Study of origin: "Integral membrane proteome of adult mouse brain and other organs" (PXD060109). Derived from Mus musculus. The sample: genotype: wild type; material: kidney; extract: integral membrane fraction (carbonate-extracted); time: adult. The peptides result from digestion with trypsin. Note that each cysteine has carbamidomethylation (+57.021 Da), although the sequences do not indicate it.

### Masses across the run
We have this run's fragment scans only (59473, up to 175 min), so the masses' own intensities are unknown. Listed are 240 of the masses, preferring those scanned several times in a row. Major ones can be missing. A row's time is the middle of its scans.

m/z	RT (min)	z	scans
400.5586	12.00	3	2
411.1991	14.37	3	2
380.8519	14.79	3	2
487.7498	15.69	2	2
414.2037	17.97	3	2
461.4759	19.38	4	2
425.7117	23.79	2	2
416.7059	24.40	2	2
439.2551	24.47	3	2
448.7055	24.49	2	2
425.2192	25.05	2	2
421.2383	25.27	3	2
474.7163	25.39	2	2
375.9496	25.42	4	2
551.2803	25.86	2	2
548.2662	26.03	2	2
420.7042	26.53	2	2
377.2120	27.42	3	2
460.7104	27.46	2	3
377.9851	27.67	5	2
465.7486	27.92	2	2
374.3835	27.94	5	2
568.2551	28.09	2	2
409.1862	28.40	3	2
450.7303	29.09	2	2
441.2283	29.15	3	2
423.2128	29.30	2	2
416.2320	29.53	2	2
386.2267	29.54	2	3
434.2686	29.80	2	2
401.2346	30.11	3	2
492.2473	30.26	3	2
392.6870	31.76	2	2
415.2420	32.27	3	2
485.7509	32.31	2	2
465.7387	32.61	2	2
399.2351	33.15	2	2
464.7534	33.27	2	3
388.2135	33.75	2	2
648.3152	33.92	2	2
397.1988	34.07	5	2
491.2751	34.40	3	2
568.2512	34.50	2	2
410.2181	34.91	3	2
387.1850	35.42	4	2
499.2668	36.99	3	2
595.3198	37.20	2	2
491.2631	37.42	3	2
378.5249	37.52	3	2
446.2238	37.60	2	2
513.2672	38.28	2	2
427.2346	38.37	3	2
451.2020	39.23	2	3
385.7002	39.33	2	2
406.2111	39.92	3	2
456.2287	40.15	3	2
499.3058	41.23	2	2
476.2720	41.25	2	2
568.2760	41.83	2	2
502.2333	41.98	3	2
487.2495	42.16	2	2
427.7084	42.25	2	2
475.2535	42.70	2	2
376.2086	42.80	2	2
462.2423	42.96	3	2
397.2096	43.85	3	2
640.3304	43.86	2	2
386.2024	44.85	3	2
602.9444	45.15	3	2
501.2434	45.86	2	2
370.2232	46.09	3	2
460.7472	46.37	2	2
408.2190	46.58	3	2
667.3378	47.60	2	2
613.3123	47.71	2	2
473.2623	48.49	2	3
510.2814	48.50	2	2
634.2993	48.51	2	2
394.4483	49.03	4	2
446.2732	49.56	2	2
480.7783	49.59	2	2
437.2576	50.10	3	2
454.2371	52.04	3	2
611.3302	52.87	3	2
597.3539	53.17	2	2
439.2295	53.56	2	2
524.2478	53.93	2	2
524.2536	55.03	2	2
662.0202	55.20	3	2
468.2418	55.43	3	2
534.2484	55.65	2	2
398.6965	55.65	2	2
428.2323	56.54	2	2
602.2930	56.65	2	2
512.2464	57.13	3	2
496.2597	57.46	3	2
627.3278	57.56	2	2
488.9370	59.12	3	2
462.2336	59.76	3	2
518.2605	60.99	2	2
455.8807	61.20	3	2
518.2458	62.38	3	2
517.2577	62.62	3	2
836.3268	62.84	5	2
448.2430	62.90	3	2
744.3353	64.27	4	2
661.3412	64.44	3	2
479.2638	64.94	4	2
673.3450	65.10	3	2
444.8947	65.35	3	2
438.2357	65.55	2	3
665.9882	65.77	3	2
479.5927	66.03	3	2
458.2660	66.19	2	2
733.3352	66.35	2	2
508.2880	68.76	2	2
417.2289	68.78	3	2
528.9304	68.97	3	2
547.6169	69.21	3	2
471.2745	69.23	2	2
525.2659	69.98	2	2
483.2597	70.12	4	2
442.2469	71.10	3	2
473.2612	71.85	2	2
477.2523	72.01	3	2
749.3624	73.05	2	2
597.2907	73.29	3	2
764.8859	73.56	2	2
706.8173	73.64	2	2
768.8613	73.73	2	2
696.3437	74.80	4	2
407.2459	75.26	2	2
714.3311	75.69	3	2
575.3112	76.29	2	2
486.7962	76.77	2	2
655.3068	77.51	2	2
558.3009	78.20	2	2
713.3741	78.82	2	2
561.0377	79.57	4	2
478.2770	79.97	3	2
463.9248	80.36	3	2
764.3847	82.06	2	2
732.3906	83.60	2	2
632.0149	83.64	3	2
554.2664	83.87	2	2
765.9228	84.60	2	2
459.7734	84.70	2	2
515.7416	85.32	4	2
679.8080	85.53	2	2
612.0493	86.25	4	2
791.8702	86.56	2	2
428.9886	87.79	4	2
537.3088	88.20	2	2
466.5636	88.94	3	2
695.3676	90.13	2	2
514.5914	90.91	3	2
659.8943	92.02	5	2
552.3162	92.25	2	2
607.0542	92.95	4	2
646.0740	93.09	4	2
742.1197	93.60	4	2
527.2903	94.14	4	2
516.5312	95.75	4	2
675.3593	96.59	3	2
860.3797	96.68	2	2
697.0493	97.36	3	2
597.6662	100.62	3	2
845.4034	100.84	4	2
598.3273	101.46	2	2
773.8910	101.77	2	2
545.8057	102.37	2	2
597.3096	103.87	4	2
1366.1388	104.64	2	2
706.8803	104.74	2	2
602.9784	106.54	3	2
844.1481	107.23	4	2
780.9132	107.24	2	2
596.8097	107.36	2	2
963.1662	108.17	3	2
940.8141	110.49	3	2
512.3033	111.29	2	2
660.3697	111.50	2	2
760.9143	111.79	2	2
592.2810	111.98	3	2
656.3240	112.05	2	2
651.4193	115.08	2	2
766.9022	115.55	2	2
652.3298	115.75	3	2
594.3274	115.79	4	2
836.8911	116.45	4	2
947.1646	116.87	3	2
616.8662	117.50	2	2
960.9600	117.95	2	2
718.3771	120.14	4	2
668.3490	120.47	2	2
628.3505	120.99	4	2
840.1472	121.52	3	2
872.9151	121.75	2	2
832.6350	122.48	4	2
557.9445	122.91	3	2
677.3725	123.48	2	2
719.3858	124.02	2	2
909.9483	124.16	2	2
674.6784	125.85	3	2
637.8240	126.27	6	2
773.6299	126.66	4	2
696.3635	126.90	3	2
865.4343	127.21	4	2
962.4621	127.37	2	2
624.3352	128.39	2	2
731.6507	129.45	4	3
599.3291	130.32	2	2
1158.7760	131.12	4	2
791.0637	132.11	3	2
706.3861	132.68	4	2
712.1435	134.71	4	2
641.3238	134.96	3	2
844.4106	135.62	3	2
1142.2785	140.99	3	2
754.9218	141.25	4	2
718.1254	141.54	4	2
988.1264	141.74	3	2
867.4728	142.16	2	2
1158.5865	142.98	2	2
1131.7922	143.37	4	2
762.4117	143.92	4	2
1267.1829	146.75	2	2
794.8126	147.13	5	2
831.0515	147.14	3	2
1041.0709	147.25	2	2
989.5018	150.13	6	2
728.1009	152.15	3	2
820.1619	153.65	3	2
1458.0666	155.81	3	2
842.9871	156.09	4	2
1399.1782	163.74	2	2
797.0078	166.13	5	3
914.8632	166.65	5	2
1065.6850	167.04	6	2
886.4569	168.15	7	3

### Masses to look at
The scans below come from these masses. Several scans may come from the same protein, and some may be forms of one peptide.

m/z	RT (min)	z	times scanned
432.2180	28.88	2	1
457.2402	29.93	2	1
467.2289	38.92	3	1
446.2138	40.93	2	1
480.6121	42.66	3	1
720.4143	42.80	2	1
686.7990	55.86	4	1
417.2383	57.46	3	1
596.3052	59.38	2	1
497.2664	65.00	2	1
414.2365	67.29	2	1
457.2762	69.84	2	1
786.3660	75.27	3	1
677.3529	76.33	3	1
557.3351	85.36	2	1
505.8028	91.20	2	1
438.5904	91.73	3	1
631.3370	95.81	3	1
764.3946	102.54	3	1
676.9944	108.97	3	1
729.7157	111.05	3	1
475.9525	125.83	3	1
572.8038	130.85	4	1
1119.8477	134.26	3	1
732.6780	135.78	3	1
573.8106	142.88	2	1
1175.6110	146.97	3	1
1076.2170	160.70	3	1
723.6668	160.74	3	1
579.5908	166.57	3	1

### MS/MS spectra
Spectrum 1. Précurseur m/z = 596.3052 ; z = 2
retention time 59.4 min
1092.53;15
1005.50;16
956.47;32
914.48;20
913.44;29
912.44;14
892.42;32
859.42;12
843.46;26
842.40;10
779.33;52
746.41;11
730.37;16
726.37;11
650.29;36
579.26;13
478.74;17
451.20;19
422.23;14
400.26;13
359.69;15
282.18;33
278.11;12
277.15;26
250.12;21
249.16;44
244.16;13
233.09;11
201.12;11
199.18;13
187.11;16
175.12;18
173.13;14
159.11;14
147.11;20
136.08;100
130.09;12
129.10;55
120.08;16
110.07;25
Peptide matches:
  VSLLEAQGSCK 99%
Annotated peaks: y1-H2O at 129.10, y1-NH3 at 130.09, y1 at 147.11, a2 at 159.11, b2 at 187.11, b3-H2O at 282.18, y4 at 451.20, y5 at 579.26, y6 at 650.29, y7 at 779.33, y8 at 892.42, y9 at 1005.50, y10 at 1092.53
Likely interfering peptide: YLKSEPIPESNEGPVK (3+), giving b2 at 277.15, y4 at 400.26, y7 at 730.37, y8 at 859.42, y9 at 956.47

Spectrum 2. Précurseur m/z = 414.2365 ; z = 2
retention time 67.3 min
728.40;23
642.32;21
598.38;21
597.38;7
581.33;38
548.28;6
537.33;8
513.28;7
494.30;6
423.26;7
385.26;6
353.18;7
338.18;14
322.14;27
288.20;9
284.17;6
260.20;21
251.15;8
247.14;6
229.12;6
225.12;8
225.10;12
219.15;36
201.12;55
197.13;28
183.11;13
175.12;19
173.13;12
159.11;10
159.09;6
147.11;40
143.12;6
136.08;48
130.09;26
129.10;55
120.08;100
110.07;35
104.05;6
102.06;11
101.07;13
Peptide matches:
  VFSAYIK 99%
Annotated peaks: imm. F at 120.08, y1-H2O at 129.10, y1-NH3 at 130.09, imm. Y at 136.08, y1 at 147.11, a2 at 219.15, b2 at 247.14, y2 at 260.20, internal SAY at 322.14, y3 at 423.26, y4 at 494.30, y5 at 581.33, y6 at 728.40

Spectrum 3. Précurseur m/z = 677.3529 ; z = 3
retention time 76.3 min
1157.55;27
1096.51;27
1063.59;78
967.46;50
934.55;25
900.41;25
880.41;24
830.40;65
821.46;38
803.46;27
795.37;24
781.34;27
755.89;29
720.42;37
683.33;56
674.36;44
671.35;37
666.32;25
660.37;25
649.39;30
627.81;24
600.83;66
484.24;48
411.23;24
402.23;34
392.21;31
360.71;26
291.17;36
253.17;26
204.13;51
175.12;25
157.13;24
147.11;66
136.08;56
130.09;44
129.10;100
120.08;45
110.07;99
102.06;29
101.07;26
Peptide matches:
  LRAPPNATLEHFYQTSGK 99%
Annotated peaks: imm. Q at 101.07, imm. E at 102.06, imm. H at 110.07, imm. F at 120.08, y1-H2O at 129.10, y1-NH3 at 130.09, imm. Y at 136.08, y1 at 147.11, y2 at 204.13, b2-NH3 at 253.17, y3 at 291.17, b7 2+ at 360.71, y4 at 392.21, b8-H2O 2+ at 402.23, b8 2+ at 411.23, y8 2+ at 484.24, b11 2+ at 600.83, parent-H2O 3+ at 671.35, b12 2+ at 674.36, y6 at 683.33, b7 at 720.42, b13 2+ at 755.89, b8-H2O at 803.46, b8 at 821.46, y7 at 830.40, b9 at 934.55, y8 at 967.46, b10 at 1063.59, y9 at 1096.51

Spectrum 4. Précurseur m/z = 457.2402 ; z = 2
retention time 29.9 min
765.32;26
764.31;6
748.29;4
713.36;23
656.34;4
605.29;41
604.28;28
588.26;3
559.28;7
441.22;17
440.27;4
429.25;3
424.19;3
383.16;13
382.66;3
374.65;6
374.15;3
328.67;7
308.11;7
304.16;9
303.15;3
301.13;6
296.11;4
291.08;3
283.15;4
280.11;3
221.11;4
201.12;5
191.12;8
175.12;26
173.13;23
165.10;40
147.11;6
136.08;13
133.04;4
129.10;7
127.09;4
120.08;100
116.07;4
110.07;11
Peptide matches:
  TVGPGETPR 99%
Annotated peaks: a2 at 173.13, y1 at 175.12, b2 at 201.12, y6 2+ at 328.67, y5 at 559.28, y6 at 656.34, y7 at 713.36

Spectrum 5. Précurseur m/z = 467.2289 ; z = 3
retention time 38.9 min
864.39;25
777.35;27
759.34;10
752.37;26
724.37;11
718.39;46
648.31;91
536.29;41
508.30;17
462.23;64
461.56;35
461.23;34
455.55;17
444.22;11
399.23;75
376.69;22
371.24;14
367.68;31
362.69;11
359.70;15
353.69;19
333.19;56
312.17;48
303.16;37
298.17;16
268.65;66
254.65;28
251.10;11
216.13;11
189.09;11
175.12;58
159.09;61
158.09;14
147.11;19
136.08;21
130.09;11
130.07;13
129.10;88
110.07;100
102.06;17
Peptide matches:
  RLEHSEWESAR 99%
Annotated peaks: imm. E at 102.06, imm. H at 110.07, y1-NH3 at 158.09, imm. W at 159.09, y1 at 175.12, b4 2+ at 268.65, b5-H2O 2+ at 303.16, b5 2+ at 312.17, y3 at 333.19, b6-H2O 2+ at 367.68, a3 at 371.24, b6 2+ at 376.69, b3 at 399.23, y4-H2O at 444.22, parent-H2O 3+ at 461.23, parent-H2O 3+ 13C at 461.56, y4 at 462.23, a4 at 508.30, b4 at 536.29, y5 at 648.31, a6 at 724.37, b6 at 752.37, y6-H2O at 759.34, y6 at 777.35, y7 at 864.39

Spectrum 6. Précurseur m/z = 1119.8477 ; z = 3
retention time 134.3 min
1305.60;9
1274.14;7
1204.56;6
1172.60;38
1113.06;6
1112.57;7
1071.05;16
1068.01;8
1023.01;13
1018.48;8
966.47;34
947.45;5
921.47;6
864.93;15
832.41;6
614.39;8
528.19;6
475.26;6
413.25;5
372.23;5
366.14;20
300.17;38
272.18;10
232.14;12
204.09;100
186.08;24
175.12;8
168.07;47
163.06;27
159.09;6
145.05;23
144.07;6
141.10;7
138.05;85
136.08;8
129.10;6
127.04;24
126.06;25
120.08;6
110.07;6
Peptide matches:
  LWLPVN(HexNAc2Hex5)LTWADLEDKDGR 90%
Annotated peaks: HexNAc fragment at 138.05, HexNAc fragment at 144.07, imm. W at 159.09, HexNAc-2H2O at 168.07, y1 at 175.12, HexNAc-H2O at 186.08, HexNAc at 204.09, y2 at 232.14, a2 at 272.18, b2 at 300.17, HexHexNAc at 366.14, b3 at 413.25, y4 at 475.26, Hex2HexNAc at 528.19, y7 at 832.41, y15 2+ at 864.93, y16 2+ at 921.47, y8 at 947.45, y9 at 1018.48, Y0 2+ at 1071.05, Y1 2+ at 1172.60, y10 at 1204.56, Y2 2+ at 1274.14, y11 at 1305.60

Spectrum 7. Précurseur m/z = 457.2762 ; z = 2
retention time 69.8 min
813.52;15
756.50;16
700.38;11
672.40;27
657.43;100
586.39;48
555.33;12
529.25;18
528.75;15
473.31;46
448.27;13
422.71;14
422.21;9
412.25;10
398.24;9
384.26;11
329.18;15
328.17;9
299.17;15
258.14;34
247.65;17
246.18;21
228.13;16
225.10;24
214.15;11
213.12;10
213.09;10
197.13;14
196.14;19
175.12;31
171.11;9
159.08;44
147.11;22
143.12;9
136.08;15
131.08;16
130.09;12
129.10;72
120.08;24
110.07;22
Peptide matches:
  QLTLPVSR 60%
  AAVRGRGAR 10%
Annotated peaks for the leading candidate: y1 at 175.12, a2 at 214.15, parent-H2O 2+ at 448.27, y6 at 672.40
Likely interfering peptide: TGVAIGGIVK (2+), giving y1 at 147.11, b2 at 159.08, y2 at 246.18, b3 at 258.14, b4 at 329.18, y5 at 473.31, y6 at 586.39, y7 at 657.43, y8 at 756.50, y9 at 813.52

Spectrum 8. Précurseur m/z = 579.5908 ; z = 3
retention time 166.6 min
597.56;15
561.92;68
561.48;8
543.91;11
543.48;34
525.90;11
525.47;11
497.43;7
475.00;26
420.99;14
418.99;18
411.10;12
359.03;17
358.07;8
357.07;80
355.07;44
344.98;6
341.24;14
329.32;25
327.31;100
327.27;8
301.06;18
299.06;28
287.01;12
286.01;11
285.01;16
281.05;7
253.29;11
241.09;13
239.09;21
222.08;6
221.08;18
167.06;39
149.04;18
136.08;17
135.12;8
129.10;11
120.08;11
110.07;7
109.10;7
Peptide matches: no peptide assigned

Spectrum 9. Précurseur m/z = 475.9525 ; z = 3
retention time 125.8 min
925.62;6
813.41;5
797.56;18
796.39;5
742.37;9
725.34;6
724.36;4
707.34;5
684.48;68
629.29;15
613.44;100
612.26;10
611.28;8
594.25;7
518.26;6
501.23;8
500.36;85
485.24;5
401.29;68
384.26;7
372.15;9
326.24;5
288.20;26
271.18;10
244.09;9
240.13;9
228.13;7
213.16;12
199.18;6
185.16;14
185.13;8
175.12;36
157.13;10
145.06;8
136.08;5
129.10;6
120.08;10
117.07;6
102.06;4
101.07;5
Peptide matches:
  GSLNEQIALVLIR 99%
Annotated peaks: imm. Q at 101.07, imm. E at 102.06, a2 at 117.07, b2 at 145.06, internal IA-CO at 157.13, y1 at 175.12, internal IA at 185.13, internal LV-CO at 185.16, internal LV at 213.16, internal LN at 228.13, b3-H2O at 240.13, y2-NH3 at 271.18, y2 at 288.20, internal LVL at 326.24, y3-NH3 at 384.26, y3 at 401.29, internal LNEQ at 485.24, y4 at 500.36, b5 at 501.23, b6-H2O at 611.28, b6-NH3 at 612.26, y5 at 613.44, b6 at 629.29, y6 at 684.48, b7-H2O at 724.36, b7-NH3 at 725.34, b7 at 742.37, b8-NH3 at 796.39, y7 at 797.56, b8 at 813.41, y8 at 925.62

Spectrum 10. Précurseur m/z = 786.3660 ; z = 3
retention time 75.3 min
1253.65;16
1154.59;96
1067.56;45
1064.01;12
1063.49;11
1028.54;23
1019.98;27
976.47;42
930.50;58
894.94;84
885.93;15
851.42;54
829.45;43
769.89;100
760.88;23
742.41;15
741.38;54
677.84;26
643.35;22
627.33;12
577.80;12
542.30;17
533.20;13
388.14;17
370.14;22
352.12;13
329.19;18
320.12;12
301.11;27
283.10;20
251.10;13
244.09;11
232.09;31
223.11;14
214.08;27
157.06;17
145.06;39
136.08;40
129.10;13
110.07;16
Peptide matches:
  SGSSSYSYGPMVSHTSVTNVGPR 99%
Annotated peaks: imm. H at 110.07, imm. Y at 136.08, b2 at 145.06, b3-H2O at 214.08, internal SY-CO at 223.11, b3 at 232.09, internal SY at 251.10, b4-H2O at 301.11, y3 at 329.19, b5-H2O at 388.14, y5 at 542.30, y11 2+ at 577.80, y12 2+ at 627.33, y6 at 643.35, y14 2+ at 741.38, y15-H2O 2+ at 760.88, y15 2+ at 769.89, y8 at 829.45, y16 2+ at 851.42, y17-H2O 2+ at 885.93, y17 2+ at 894.94, y9 at 930.50, y18 2+ at 976.47, y19 2+ at 1019.98, y20 2+ at 1063.49, y10 at 1067.56, y11 at 1154.59, y12 at 1253.65

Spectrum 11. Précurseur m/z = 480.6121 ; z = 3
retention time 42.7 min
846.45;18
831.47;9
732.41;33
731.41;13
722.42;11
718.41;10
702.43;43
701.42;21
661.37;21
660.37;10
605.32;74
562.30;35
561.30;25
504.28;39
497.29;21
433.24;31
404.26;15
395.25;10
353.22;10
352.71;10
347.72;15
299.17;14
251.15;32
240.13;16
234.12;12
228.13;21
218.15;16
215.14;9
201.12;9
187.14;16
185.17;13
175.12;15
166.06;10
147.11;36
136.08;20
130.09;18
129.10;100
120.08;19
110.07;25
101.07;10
Peptide matches:
  LHKLETLTASQAK 99%
Annotated peaks: imm. Q at 101.07, imm. H at 110.07, y1-H2O at 129.10, y1-NH3 at 130.09, y1 at 147.11, y2-NH3 at 201.12, y2 at 218.15, b2 at 251.15, b6-H2O 2+ at 352.71, y4 at 433.24, y5 at 504.28, y6 at 605.32, y7 at 718.41, b6 at 722.42

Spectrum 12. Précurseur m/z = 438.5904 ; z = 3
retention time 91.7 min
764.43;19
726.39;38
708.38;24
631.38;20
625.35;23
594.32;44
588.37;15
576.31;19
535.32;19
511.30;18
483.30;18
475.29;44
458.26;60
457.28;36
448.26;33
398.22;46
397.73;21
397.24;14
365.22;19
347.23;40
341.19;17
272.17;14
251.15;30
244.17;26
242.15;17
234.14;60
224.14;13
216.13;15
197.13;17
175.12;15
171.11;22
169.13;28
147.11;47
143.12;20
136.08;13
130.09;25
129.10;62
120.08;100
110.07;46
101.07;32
Peptide matches:
  FLHLNTLQLSK 99%
Annotated peaks: imm. Q at 101.07, imm. H at 110.07, imm. F at 120.08, y1-H2O at 129.10, y1-NH3 at 130.09, y1 at 147.11, y2-H2O at 216.13, y2 at 234.14, internal LQ at 242.15, internal LH at 251.15, y3 at 347.23, b3 at 398.22, y4-H2O at 457.28, y4-NH3 at 458.26, y4 at 475.29, b4 at 511.30, y5 at 588.37, b5 at 625.35, b6-H2O at 708.38, b6 at 726.39

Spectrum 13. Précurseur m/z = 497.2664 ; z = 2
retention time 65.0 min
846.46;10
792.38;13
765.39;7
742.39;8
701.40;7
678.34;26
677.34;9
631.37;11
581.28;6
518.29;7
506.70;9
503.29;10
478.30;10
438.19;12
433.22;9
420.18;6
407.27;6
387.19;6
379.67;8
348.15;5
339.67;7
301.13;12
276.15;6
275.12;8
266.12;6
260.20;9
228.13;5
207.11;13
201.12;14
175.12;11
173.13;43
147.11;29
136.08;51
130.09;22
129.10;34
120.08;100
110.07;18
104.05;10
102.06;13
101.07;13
Peptide matches:
  FSQLLEEK 99%
Annotated peaks: imm. Q at 101.07, imm. E at 102.06, imm. F at 120.08, y1-H2O at 129.10, y1-NH3 at 130.09, y1 at 147.11, a2 at 207.11, y2 at 276.15, y3-H2O at 387.19, y4 at 518.29, y5 at 631.37, y6-NH3 at 742.39, y7 at 846.46

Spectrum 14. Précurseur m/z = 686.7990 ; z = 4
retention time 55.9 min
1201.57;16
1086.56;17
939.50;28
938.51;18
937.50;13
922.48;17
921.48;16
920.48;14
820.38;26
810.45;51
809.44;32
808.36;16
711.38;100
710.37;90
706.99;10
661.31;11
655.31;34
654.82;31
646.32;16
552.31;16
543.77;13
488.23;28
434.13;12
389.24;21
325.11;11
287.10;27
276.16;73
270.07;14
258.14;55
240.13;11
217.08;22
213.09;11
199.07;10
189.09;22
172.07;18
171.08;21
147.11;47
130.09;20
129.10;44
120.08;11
Peptide matches: no peptide assigned
Part of the spectrum fits: GNDM(ox)QVGTYIEK (2+), giving y1 at 147.11, b2 at 172.07, y2 at 276.16, b3 at 287.10, y3 at 389.24, b4 at 434.13, y6 at 710.37, y7 at 809.44, y8 at 937.50

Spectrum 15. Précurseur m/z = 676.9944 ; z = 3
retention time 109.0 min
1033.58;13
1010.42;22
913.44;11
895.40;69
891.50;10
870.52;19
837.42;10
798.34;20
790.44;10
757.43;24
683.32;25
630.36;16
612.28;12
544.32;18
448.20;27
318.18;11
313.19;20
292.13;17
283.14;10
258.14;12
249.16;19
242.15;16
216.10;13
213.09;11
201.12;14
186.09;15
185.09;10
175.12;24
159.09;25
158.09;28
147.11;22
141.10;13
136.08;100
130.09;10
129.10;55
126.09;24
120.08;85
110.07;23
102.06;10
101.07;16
Peptide matches:
  FGIAAKYQVDHDACFSAK at M+1 85%
Annotated peaks: imm. Q at 101.07, imm. H at 110.07, imm. F at 120.08, y1-H2O at 129.10, y1-NH3 at 130.09, imm. Y at 136.08, y1 at 147.11, y2-NH3 at 201.12, internal GIA at 242.15, internal GIAA at 313.19, b3 at 318.18, y5 at 612.28, y6 at 683.32, y7 at 798.34

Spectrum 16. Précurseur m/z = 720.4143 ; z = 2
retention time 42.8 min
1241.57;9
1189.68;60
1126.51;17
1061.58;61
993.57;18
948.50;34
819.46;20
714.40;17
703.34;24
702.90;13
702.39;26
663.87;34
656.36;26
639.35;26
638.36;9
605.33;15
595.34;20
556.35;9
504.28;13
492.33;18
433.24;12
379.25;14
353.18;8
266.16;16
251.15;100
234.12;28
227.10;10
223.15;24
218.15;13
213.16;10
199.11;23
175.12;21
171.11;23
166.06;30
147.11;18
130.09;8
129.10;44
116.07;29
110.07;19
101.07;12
Same neutral mass as scan 11, in a different charge state and at about the same time. The peaks in common include scan 11's b2, y1, y2, y4, y5 and y6.
Peptide matches:
  LHKLETLTASQAK 99%
Annotated peaks: imm. Q at 101.07, imm. H at 110.07, y1-H2O at 129.10, y1-NH3 at 130.09, y1 at 147.11, y2 at 218.15, a2 at 223.15, b2 at 251.15, internal HK at 266.16, b3 at 379.25, y4 at 433.24, b4 at 492.33, y5 at 504.28, y11 2+ at 595.34, y6 at 605.33, b12-H2O 2+ at 638.36, y12 2+ at 663.87, y8 at 819.46, y9 at 948.50, y10 at 1061.58, y11 at 1189.68

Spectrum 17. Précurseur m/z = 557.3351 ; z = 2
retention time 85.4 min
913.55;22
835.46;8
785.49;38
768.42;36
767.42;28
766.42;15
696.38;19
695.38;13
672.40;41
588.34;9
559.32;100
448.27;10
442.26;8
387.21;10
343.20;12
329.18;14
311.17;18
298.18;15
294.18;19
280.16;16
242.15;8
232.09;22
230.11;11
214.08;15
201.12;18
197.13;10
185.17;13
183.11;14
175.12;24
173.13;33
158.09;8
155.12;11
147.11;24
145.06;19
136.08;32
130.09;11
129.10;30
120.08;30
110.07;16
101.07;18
Peptide matches:
  VTQLLPSISR 99%
Annotated peaks: imm. Q at 101.07, y1-NH3 at 158.09, a2 at 173.13, y1 at 175.12, b2-H2O at 183.11, b2 at 201.12, internal TQ at 230.11, internal QL at 242.15, y5 2+ at 280.16, internal LPS at 298.18, b3-H2O at 311.17, b3 at 329.18, internal TQL at 343.20, b4 at 442.26, y8-H2O 2+ at 448.27, y5 at 559.32, y6 at 672.40, y7 at 785.49, y8 at 913.55

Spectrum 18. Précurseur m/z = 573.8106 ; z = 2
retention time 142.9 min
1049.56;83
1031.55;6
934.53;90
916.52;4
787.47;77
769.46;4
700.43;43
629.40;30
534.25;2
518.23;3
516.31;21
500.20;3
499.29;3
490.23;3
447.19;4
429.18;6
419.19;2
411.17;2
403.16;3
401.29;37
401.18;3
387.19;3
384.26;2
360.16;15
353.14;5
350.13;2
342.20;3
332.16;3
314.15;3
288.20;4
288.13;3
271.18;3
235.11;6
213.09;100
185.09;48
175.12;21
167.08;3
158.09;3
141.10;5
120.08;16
Peptide matches:
  NSGTSALEVLR 99%
Annotated peaks: y1-NH3 at 158.09, y1 at 175.12, y2-NH3 at 271.18, y2 at 288.20, internal LEV at 342.20, b4 at 360.16, a5 at 419.19, b5-H2O at 429.18, b5 at 447.19, a6 at 490.23, y4-NH3 at 499.29, b6-H2O at 500.20, y4 at 516.31, b6 at 518.23, y5 at 629.40, y6 at 700.43, y7-H2O at 769.46, y7 at 787.47

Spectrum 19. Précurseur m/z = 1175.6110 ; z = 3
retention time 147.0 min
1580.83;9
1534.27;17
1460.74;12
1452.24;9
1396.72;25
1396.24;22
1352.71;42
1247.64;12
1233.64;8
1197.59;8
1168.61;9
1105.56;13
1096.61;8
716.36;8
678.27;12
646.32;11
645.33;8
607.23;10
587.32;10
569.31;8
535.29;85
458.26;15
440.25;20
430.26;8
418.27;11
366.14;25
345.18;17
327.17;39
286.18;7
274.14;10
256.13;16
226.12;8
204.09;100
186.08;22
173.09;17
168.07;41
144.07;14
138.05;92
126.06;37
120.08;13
Peptide matches:
  TATALFESPLSATVQDALQSFLKAEELQPGFSK 90%
Annotated peaks: imm. F at 120.08, b2 at 173.09, internal QP at 226.12, b3-H2O at 256.13, b3 at 274.14, internal TAL at 286.18, b4-H2O at 327.17, b4 at 345.18, a5 at 430.26, b5-H2O at 440.25, b5 at 458.26, y5 at 535.29, b6-H2O at 587.32, y6-H2O at 645.33, y6-NH3 at 646.32, b7-H2O at 716.36, y10 at 1105.56, y21 2+ at 1168.61, y11 at 1233.64, y23 2+ at 1247.64, y25 2+ at 1352.71, y26 2+ at 1396.24, y27-NH3 2+ at 1452.24, y27 2+ at 1460.74, y28 2+ at 1534.27, y14 at 1580.83

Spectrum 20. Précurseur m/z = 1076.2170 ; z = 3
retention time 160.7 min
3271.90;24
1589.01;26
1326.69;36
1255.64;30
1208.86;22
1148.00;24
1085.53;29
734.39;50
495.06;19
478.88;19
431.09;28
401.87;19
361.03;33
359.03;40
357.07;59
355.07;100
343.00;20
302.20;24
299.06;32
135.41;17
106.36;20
Peptide matches: no confident match

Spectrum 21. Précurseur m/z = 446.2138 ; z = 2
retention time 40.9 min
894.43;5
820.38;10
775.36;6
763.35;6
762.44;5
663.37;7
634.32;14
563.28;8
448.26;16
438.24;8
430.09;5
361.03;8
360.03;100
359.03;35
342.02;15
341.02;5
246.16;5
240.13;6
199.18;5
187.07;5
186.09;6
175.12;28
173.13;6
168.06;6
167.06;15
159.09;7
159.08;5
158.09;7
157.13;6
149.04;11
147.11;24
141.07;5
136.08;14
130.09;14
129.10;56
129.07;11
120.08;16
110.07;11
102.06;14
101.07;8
Peptide matches:
  AGEADGPFK 99%
Annotated peaks: a2 at 101.07, imm. E at 102.06, imm. F at 120.08, b2 at 129.07, y1-H2O at 129.10, y1-NH3 at 130.09, y1 at 147.11, y4 at 448.26, y5 at 563.28, y6 at 634.32, y7 at 763.35, y8 at 820.38

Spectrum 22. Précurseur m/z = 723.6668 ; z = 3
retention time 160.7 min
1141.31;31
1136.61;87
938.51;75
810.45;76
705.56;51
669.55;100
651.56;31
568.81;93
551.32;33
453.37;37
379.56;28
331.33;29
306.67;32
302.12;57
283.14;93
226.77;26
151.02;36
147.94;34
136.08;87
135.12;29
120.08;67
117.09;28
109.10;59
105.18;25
Peptide matches: unidentified

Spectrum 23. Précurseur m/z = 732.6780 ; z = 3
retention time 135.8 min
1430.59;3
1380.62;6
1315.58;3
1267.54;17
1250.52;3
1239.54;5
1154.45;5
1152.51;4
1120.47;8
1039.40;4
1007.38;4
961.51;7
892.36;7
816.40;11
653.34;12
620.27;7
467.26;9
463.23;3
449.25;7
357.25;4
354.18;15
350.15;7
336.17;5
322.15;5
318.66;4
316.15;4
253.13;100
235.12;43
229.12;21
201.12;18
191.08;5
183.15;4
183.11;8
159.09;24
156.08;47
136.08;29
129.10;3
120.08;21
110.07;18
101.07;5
Peptide matches: no peptide assigned

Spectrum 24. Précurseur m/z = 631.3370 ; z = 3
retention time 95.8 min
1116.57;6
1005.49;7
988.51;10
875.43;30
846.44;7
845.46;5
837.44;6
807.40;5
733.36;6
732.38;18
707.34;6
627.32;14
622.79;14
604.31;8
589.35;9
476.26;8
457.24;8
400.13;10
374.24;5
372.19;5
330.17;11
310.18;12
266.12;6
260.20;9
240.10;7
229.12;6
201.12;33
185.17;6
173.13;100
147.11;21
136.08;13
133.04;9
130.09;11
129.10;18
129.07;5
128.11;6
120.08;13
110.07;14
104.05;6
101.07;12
Peptide matches:
  TVEVPIHQLPASMDNLK 99%
Annotated peaks: imm. Q at 101.07, imm. M at 104.05, imm. H at 110.07, y1-H2O at 129.10, y1-NH3 at 130.09, y1 at 147.11, a2 at 173.13, b2 at 201.12, internal VE at 229.12, y2 at 260.20, internal HQ at 266.12, b3 at 330.17, y3 at 374.24, internal PIHQ at 476.26, internal PIHQL at 589.35, y11 2+ at 627.32, y6 at 707.34, y13 2+ at 732.38, y15-H2O 2+ at 837.44, y15 2+ at 846.44, y8 at 875.43, y9 at 988.51, y10 at 1116.57

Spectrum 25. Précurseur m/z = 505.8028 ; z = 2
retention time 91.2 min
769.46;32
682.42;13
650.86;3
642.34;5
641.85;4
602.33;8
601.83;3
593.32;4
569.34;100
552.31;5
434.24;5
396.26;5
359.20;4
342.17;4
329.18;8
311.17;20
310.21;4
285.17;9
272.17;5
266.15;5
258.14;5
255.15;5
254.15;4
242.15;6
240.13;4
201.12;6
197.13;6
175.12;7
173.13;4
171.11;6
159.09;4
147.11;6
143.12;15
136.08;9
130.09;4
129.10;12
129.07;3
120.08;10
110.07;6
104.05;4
Peptide matches:
  AGLSLPLSPR 99%
Annotated peaks: b2 at 129.07, internal GL-CO at 143.12, internal GL at 171.11, internal LS-CO at 173.13, y1 at 175.12, internal LS at 201.12, internal GLS-H2O at 240.13, b3 at 242.15, y2-NH3 at 255.15, internal GLS at 258.14, y2 at 272.17, y5 2+ at 285.17, b4-H2O at 311.17, b4 at 329.18, y3-NH3 at 342.17, y3 at 359.20, y5-NH3 at 552.31, y5 at 569.34, y6 at 682.42, y7 at 769.46

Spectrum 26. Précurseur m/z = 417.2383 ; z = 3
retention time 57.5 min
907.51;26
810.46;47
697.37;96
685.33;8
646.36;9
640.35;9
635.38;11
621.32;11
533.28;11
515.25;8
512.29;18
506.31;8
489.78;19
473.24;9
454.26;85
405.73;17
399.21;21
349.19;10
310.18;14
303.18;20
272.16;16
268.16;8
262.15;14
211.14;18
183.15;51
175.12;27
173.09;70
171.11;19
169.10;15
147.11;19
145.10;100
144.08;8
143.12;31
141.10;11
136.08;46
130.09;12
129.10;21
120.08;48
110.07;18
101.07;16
Peptide matches:
  TAVAPLGQLHSR 99%
Annotated peaks: imm. Q at 101.07, imm. H at 110.07, internal AP-CO at 141.10, internal AV-CO at 143.12, a2 at 145.10, internal AP at 169.10, internal AV at 171.11, b2 at 173.09, y1 at 175.12, internal PL-CO at 183.15, internal PL at 211.14, y2 at 262.15, internal VAP at 268.16, b3 at 272.16, y6 2+ at 349.19, y3 at 399.21, y7 2+ at 405.73, y8 2+ at 454.26, y9 2+ at 489.78, y4 at 512.29, y5 at 640.35, y6 at 697.37, y7 at 810.46, y8 at 907.51

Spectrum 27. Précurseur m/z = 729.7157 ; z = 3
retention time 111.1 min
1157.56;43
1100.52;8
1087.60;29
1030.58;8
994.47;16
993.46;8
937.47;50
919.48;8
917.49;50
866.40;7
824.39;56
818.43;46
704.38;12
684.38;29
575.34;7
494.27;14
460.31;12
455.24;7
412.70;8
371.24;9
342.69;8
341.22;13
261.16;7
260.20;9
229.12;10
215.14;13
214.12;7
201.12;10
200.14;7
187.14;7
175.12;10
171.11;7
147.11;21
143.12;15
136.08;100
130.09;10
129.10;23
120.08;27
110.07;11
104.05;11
Peptide matches: unassigned

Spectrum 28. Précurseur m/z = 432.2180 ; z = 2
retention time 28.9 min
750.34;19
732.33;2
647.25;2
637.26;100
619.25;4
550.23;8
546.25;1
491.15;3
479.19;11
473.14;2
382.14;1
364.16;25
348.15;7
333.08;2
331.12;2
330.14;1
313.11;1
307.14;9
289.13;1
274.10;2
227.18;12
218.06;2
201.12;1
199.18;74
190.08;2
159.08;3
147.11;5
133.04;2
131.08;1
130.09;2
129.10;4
Peptide matches:
  LIAEM(ox)DR 75%
Annotated peaks: a2 at 199.18, b2 at 227.18, y5-H2O at 619.25, y5 at 637.26, y6-H2O at 732.33, y6 at 750.34

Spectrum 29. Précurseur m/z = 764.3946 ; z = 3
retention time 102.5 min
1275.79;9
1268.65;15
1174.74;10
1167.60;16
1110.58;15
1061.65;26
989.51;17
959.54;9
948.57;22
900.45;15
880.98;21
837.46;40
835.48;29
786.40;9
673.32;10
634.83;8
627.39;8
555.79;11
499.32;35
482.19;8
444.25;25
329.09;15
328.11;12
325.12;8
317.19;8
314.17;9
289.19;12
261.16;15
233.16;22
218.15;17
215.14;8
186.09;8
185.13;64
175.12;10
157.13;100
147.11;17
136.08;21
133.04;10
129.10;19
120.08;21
Peptide matches:
  ALEGCSPDDATILLAHQPLAAK 99%
Annotated peaks: y1-H2O at 129.10, imm. C(cam) at 133.04, y1 at 147.11, a2 at 157.13, b2 at 185.13, internal TI at 215.14, y2 at 218.15, y3 at 289.19, b3 at 314.17, internal PDD at 328.11, y5 at 499.32, y6 at 627.39, y8 at 835.48, y16 2+ at 837.46, y17 2+ at 880.98, y9 at 948.57, y19 2+ at 989.51, y10 at 1061.65, y21 2+ at 1110.58, y11 at 1174.74, y12 at 1275.79

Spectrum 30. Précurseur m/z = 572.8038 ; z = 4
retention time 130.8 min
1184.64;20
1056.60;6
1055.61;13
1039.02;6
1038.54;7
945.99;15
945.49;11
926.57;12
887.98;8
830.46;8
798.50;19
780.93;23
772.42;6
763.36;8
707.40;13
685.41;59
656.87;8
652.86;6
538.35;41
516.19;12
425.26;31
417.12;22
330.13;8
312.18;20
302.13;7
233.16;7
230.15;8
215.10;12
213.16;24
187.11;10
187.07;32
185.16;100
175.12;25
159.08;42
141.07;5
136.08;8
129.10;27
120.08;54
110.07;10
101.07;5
Peptide matches:
  LVDADDVFTKEEQIFLLHR 99%
Annotated peaks: imm. Q at 101.07, imm. H at 110.07, imm. F at 120.08, internal DA-CO at 159.08, y1 at 175.12, a2 at 185.16, internal DA at 187.07, internal VD-CO at 187.11, b2 at 213.16, internal VD at 215.10, internal TK at 230.15, y2 at 312.18, internal DDV at 330.13, internal DADD at 417.12, y3 at 425.26, y4 at 538.35, y10 2+ at 656.87, y5 at 685.41, y11 2+ at 707.40, y12-NH3 2+ at 772.42, y12 2+ at 780.93, y6 at 798.50, y13 2+ at 830.46, y14 2+ at 887.98, y7 at 926.57, y15 2+ at 945.49, y15 2+ 13C at 945.99, y8 at 1055.61, y9 at 1184.64

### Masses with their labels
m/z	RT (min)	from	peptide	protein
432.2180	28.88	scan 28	LIAEM(ox)DR (uncertain)	Golgb1, if the peptide is right
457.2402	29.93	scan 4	TVGPGETPR	Tmem245
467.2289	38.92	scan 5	RLEHSEWESAR	Golgb1
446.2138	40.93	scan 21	AGEADGPFK	a variant or close relative of Mpdu1
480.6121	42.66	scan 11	LHKLETLTASQAK	Acbd5
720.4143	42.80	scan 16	LHKLETLTASQAK	Acbd5
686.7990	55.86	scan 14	unknown	-
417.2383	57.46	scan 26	TAVAPLGQLHSR	Tmppe
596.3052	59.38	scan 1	VSLLEAQGSCK	Pigg
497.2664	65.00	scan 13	FSQLLEEK	Golgb1
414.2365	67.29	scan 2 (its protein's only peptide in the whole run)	VFSAYIK	Arpc1a (rests on one peptide)
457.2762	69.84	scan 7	QLTLPVSR (uncertain)	Rft1, if the peptide is right
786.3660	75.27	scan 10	SGSSSYSYGPMVSHTSVTNVGPR	Pth1r
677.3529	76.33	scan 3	LRAPPNATLEHFYQTSGK	Cers2
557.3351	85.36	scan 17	VTQLLPSISR	Rft1
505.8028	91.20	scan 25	AGLSLPLSPR	Pth1r
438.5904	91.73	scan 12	FLHLNTLQLSK	Pigg
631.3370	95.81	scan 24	TVEVPIHQLPASMDNLK	Tmppe
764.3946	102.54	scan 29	ALEGCSPDDATILLAHQPLAAK	Tmppe
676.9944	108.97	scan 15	FGIAAKYQVDHDACFSAK at M+1	-
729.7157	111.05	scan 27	unknown	-
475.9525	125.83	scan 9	GSLNEQIALVLIR	Acbd5
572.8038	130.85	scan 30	LVDADDVFTKEEQIFLLHR	Pth1r
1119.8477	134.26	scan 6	LWLPVN(HexNAc2Hex5)LTWADLEDKDGR	Cers2
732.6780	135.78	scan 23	unknown	-
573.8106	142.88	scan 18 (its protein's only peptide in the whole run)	NSGTSALEVLR	Cacna1e (rests on one peptide)
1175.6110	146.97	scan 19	TATALFESPLSATVQDALQSFLKAEELQPGFSK	Rmdn3
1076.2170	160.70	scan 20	unknown	-
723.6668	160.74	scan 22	unknown	-
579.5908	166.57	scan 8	unknown	-

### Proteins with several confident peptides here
- Scans 1 and 12: 2 peptides of Phosphatidylinositol glycan anchor biosynthesis, class G (Pigg, D3Z3Y1). These scans cover residues 350-360 and 641-651 of its 983 residues.
- Scans 3 and 6: 2 peptides of Ceramide synthase 2 (Cers2, Q924Z4). These scans cover residues 14-31 and 76-93 of its 380 residues.
- Scans 5 and 13: 2 peptides of Golgb1 protein (Golgb1, B2RWW2). These scans cover residues 3034-3041 and 3159-3169 of its 3238 residues. Scan 28 may belong here too.
- Scans 9, 11 and 16: 2 peptides of Acyl-CoA-binding domain-containing protein 5 (Acbd5, Q5XG73). These scans cover residues 420-432 and 444-456 of its 508 residues.
- Scans 10, 25 and 30: 3 peptides of Parathyroid hormone/parathyroid hormone-related peptide receptor (Pth1r, P41593). These scans cover residues 25-43 and 489-521 of its 591 residues.
- Scans 24, 26 and 29: 3 peptides of Transmembrane protein with metallophosphoesterase domain (Tmppe, D3Z286). These scans cover residues 192-208, 257-268 and 348-369 of its 447 residues.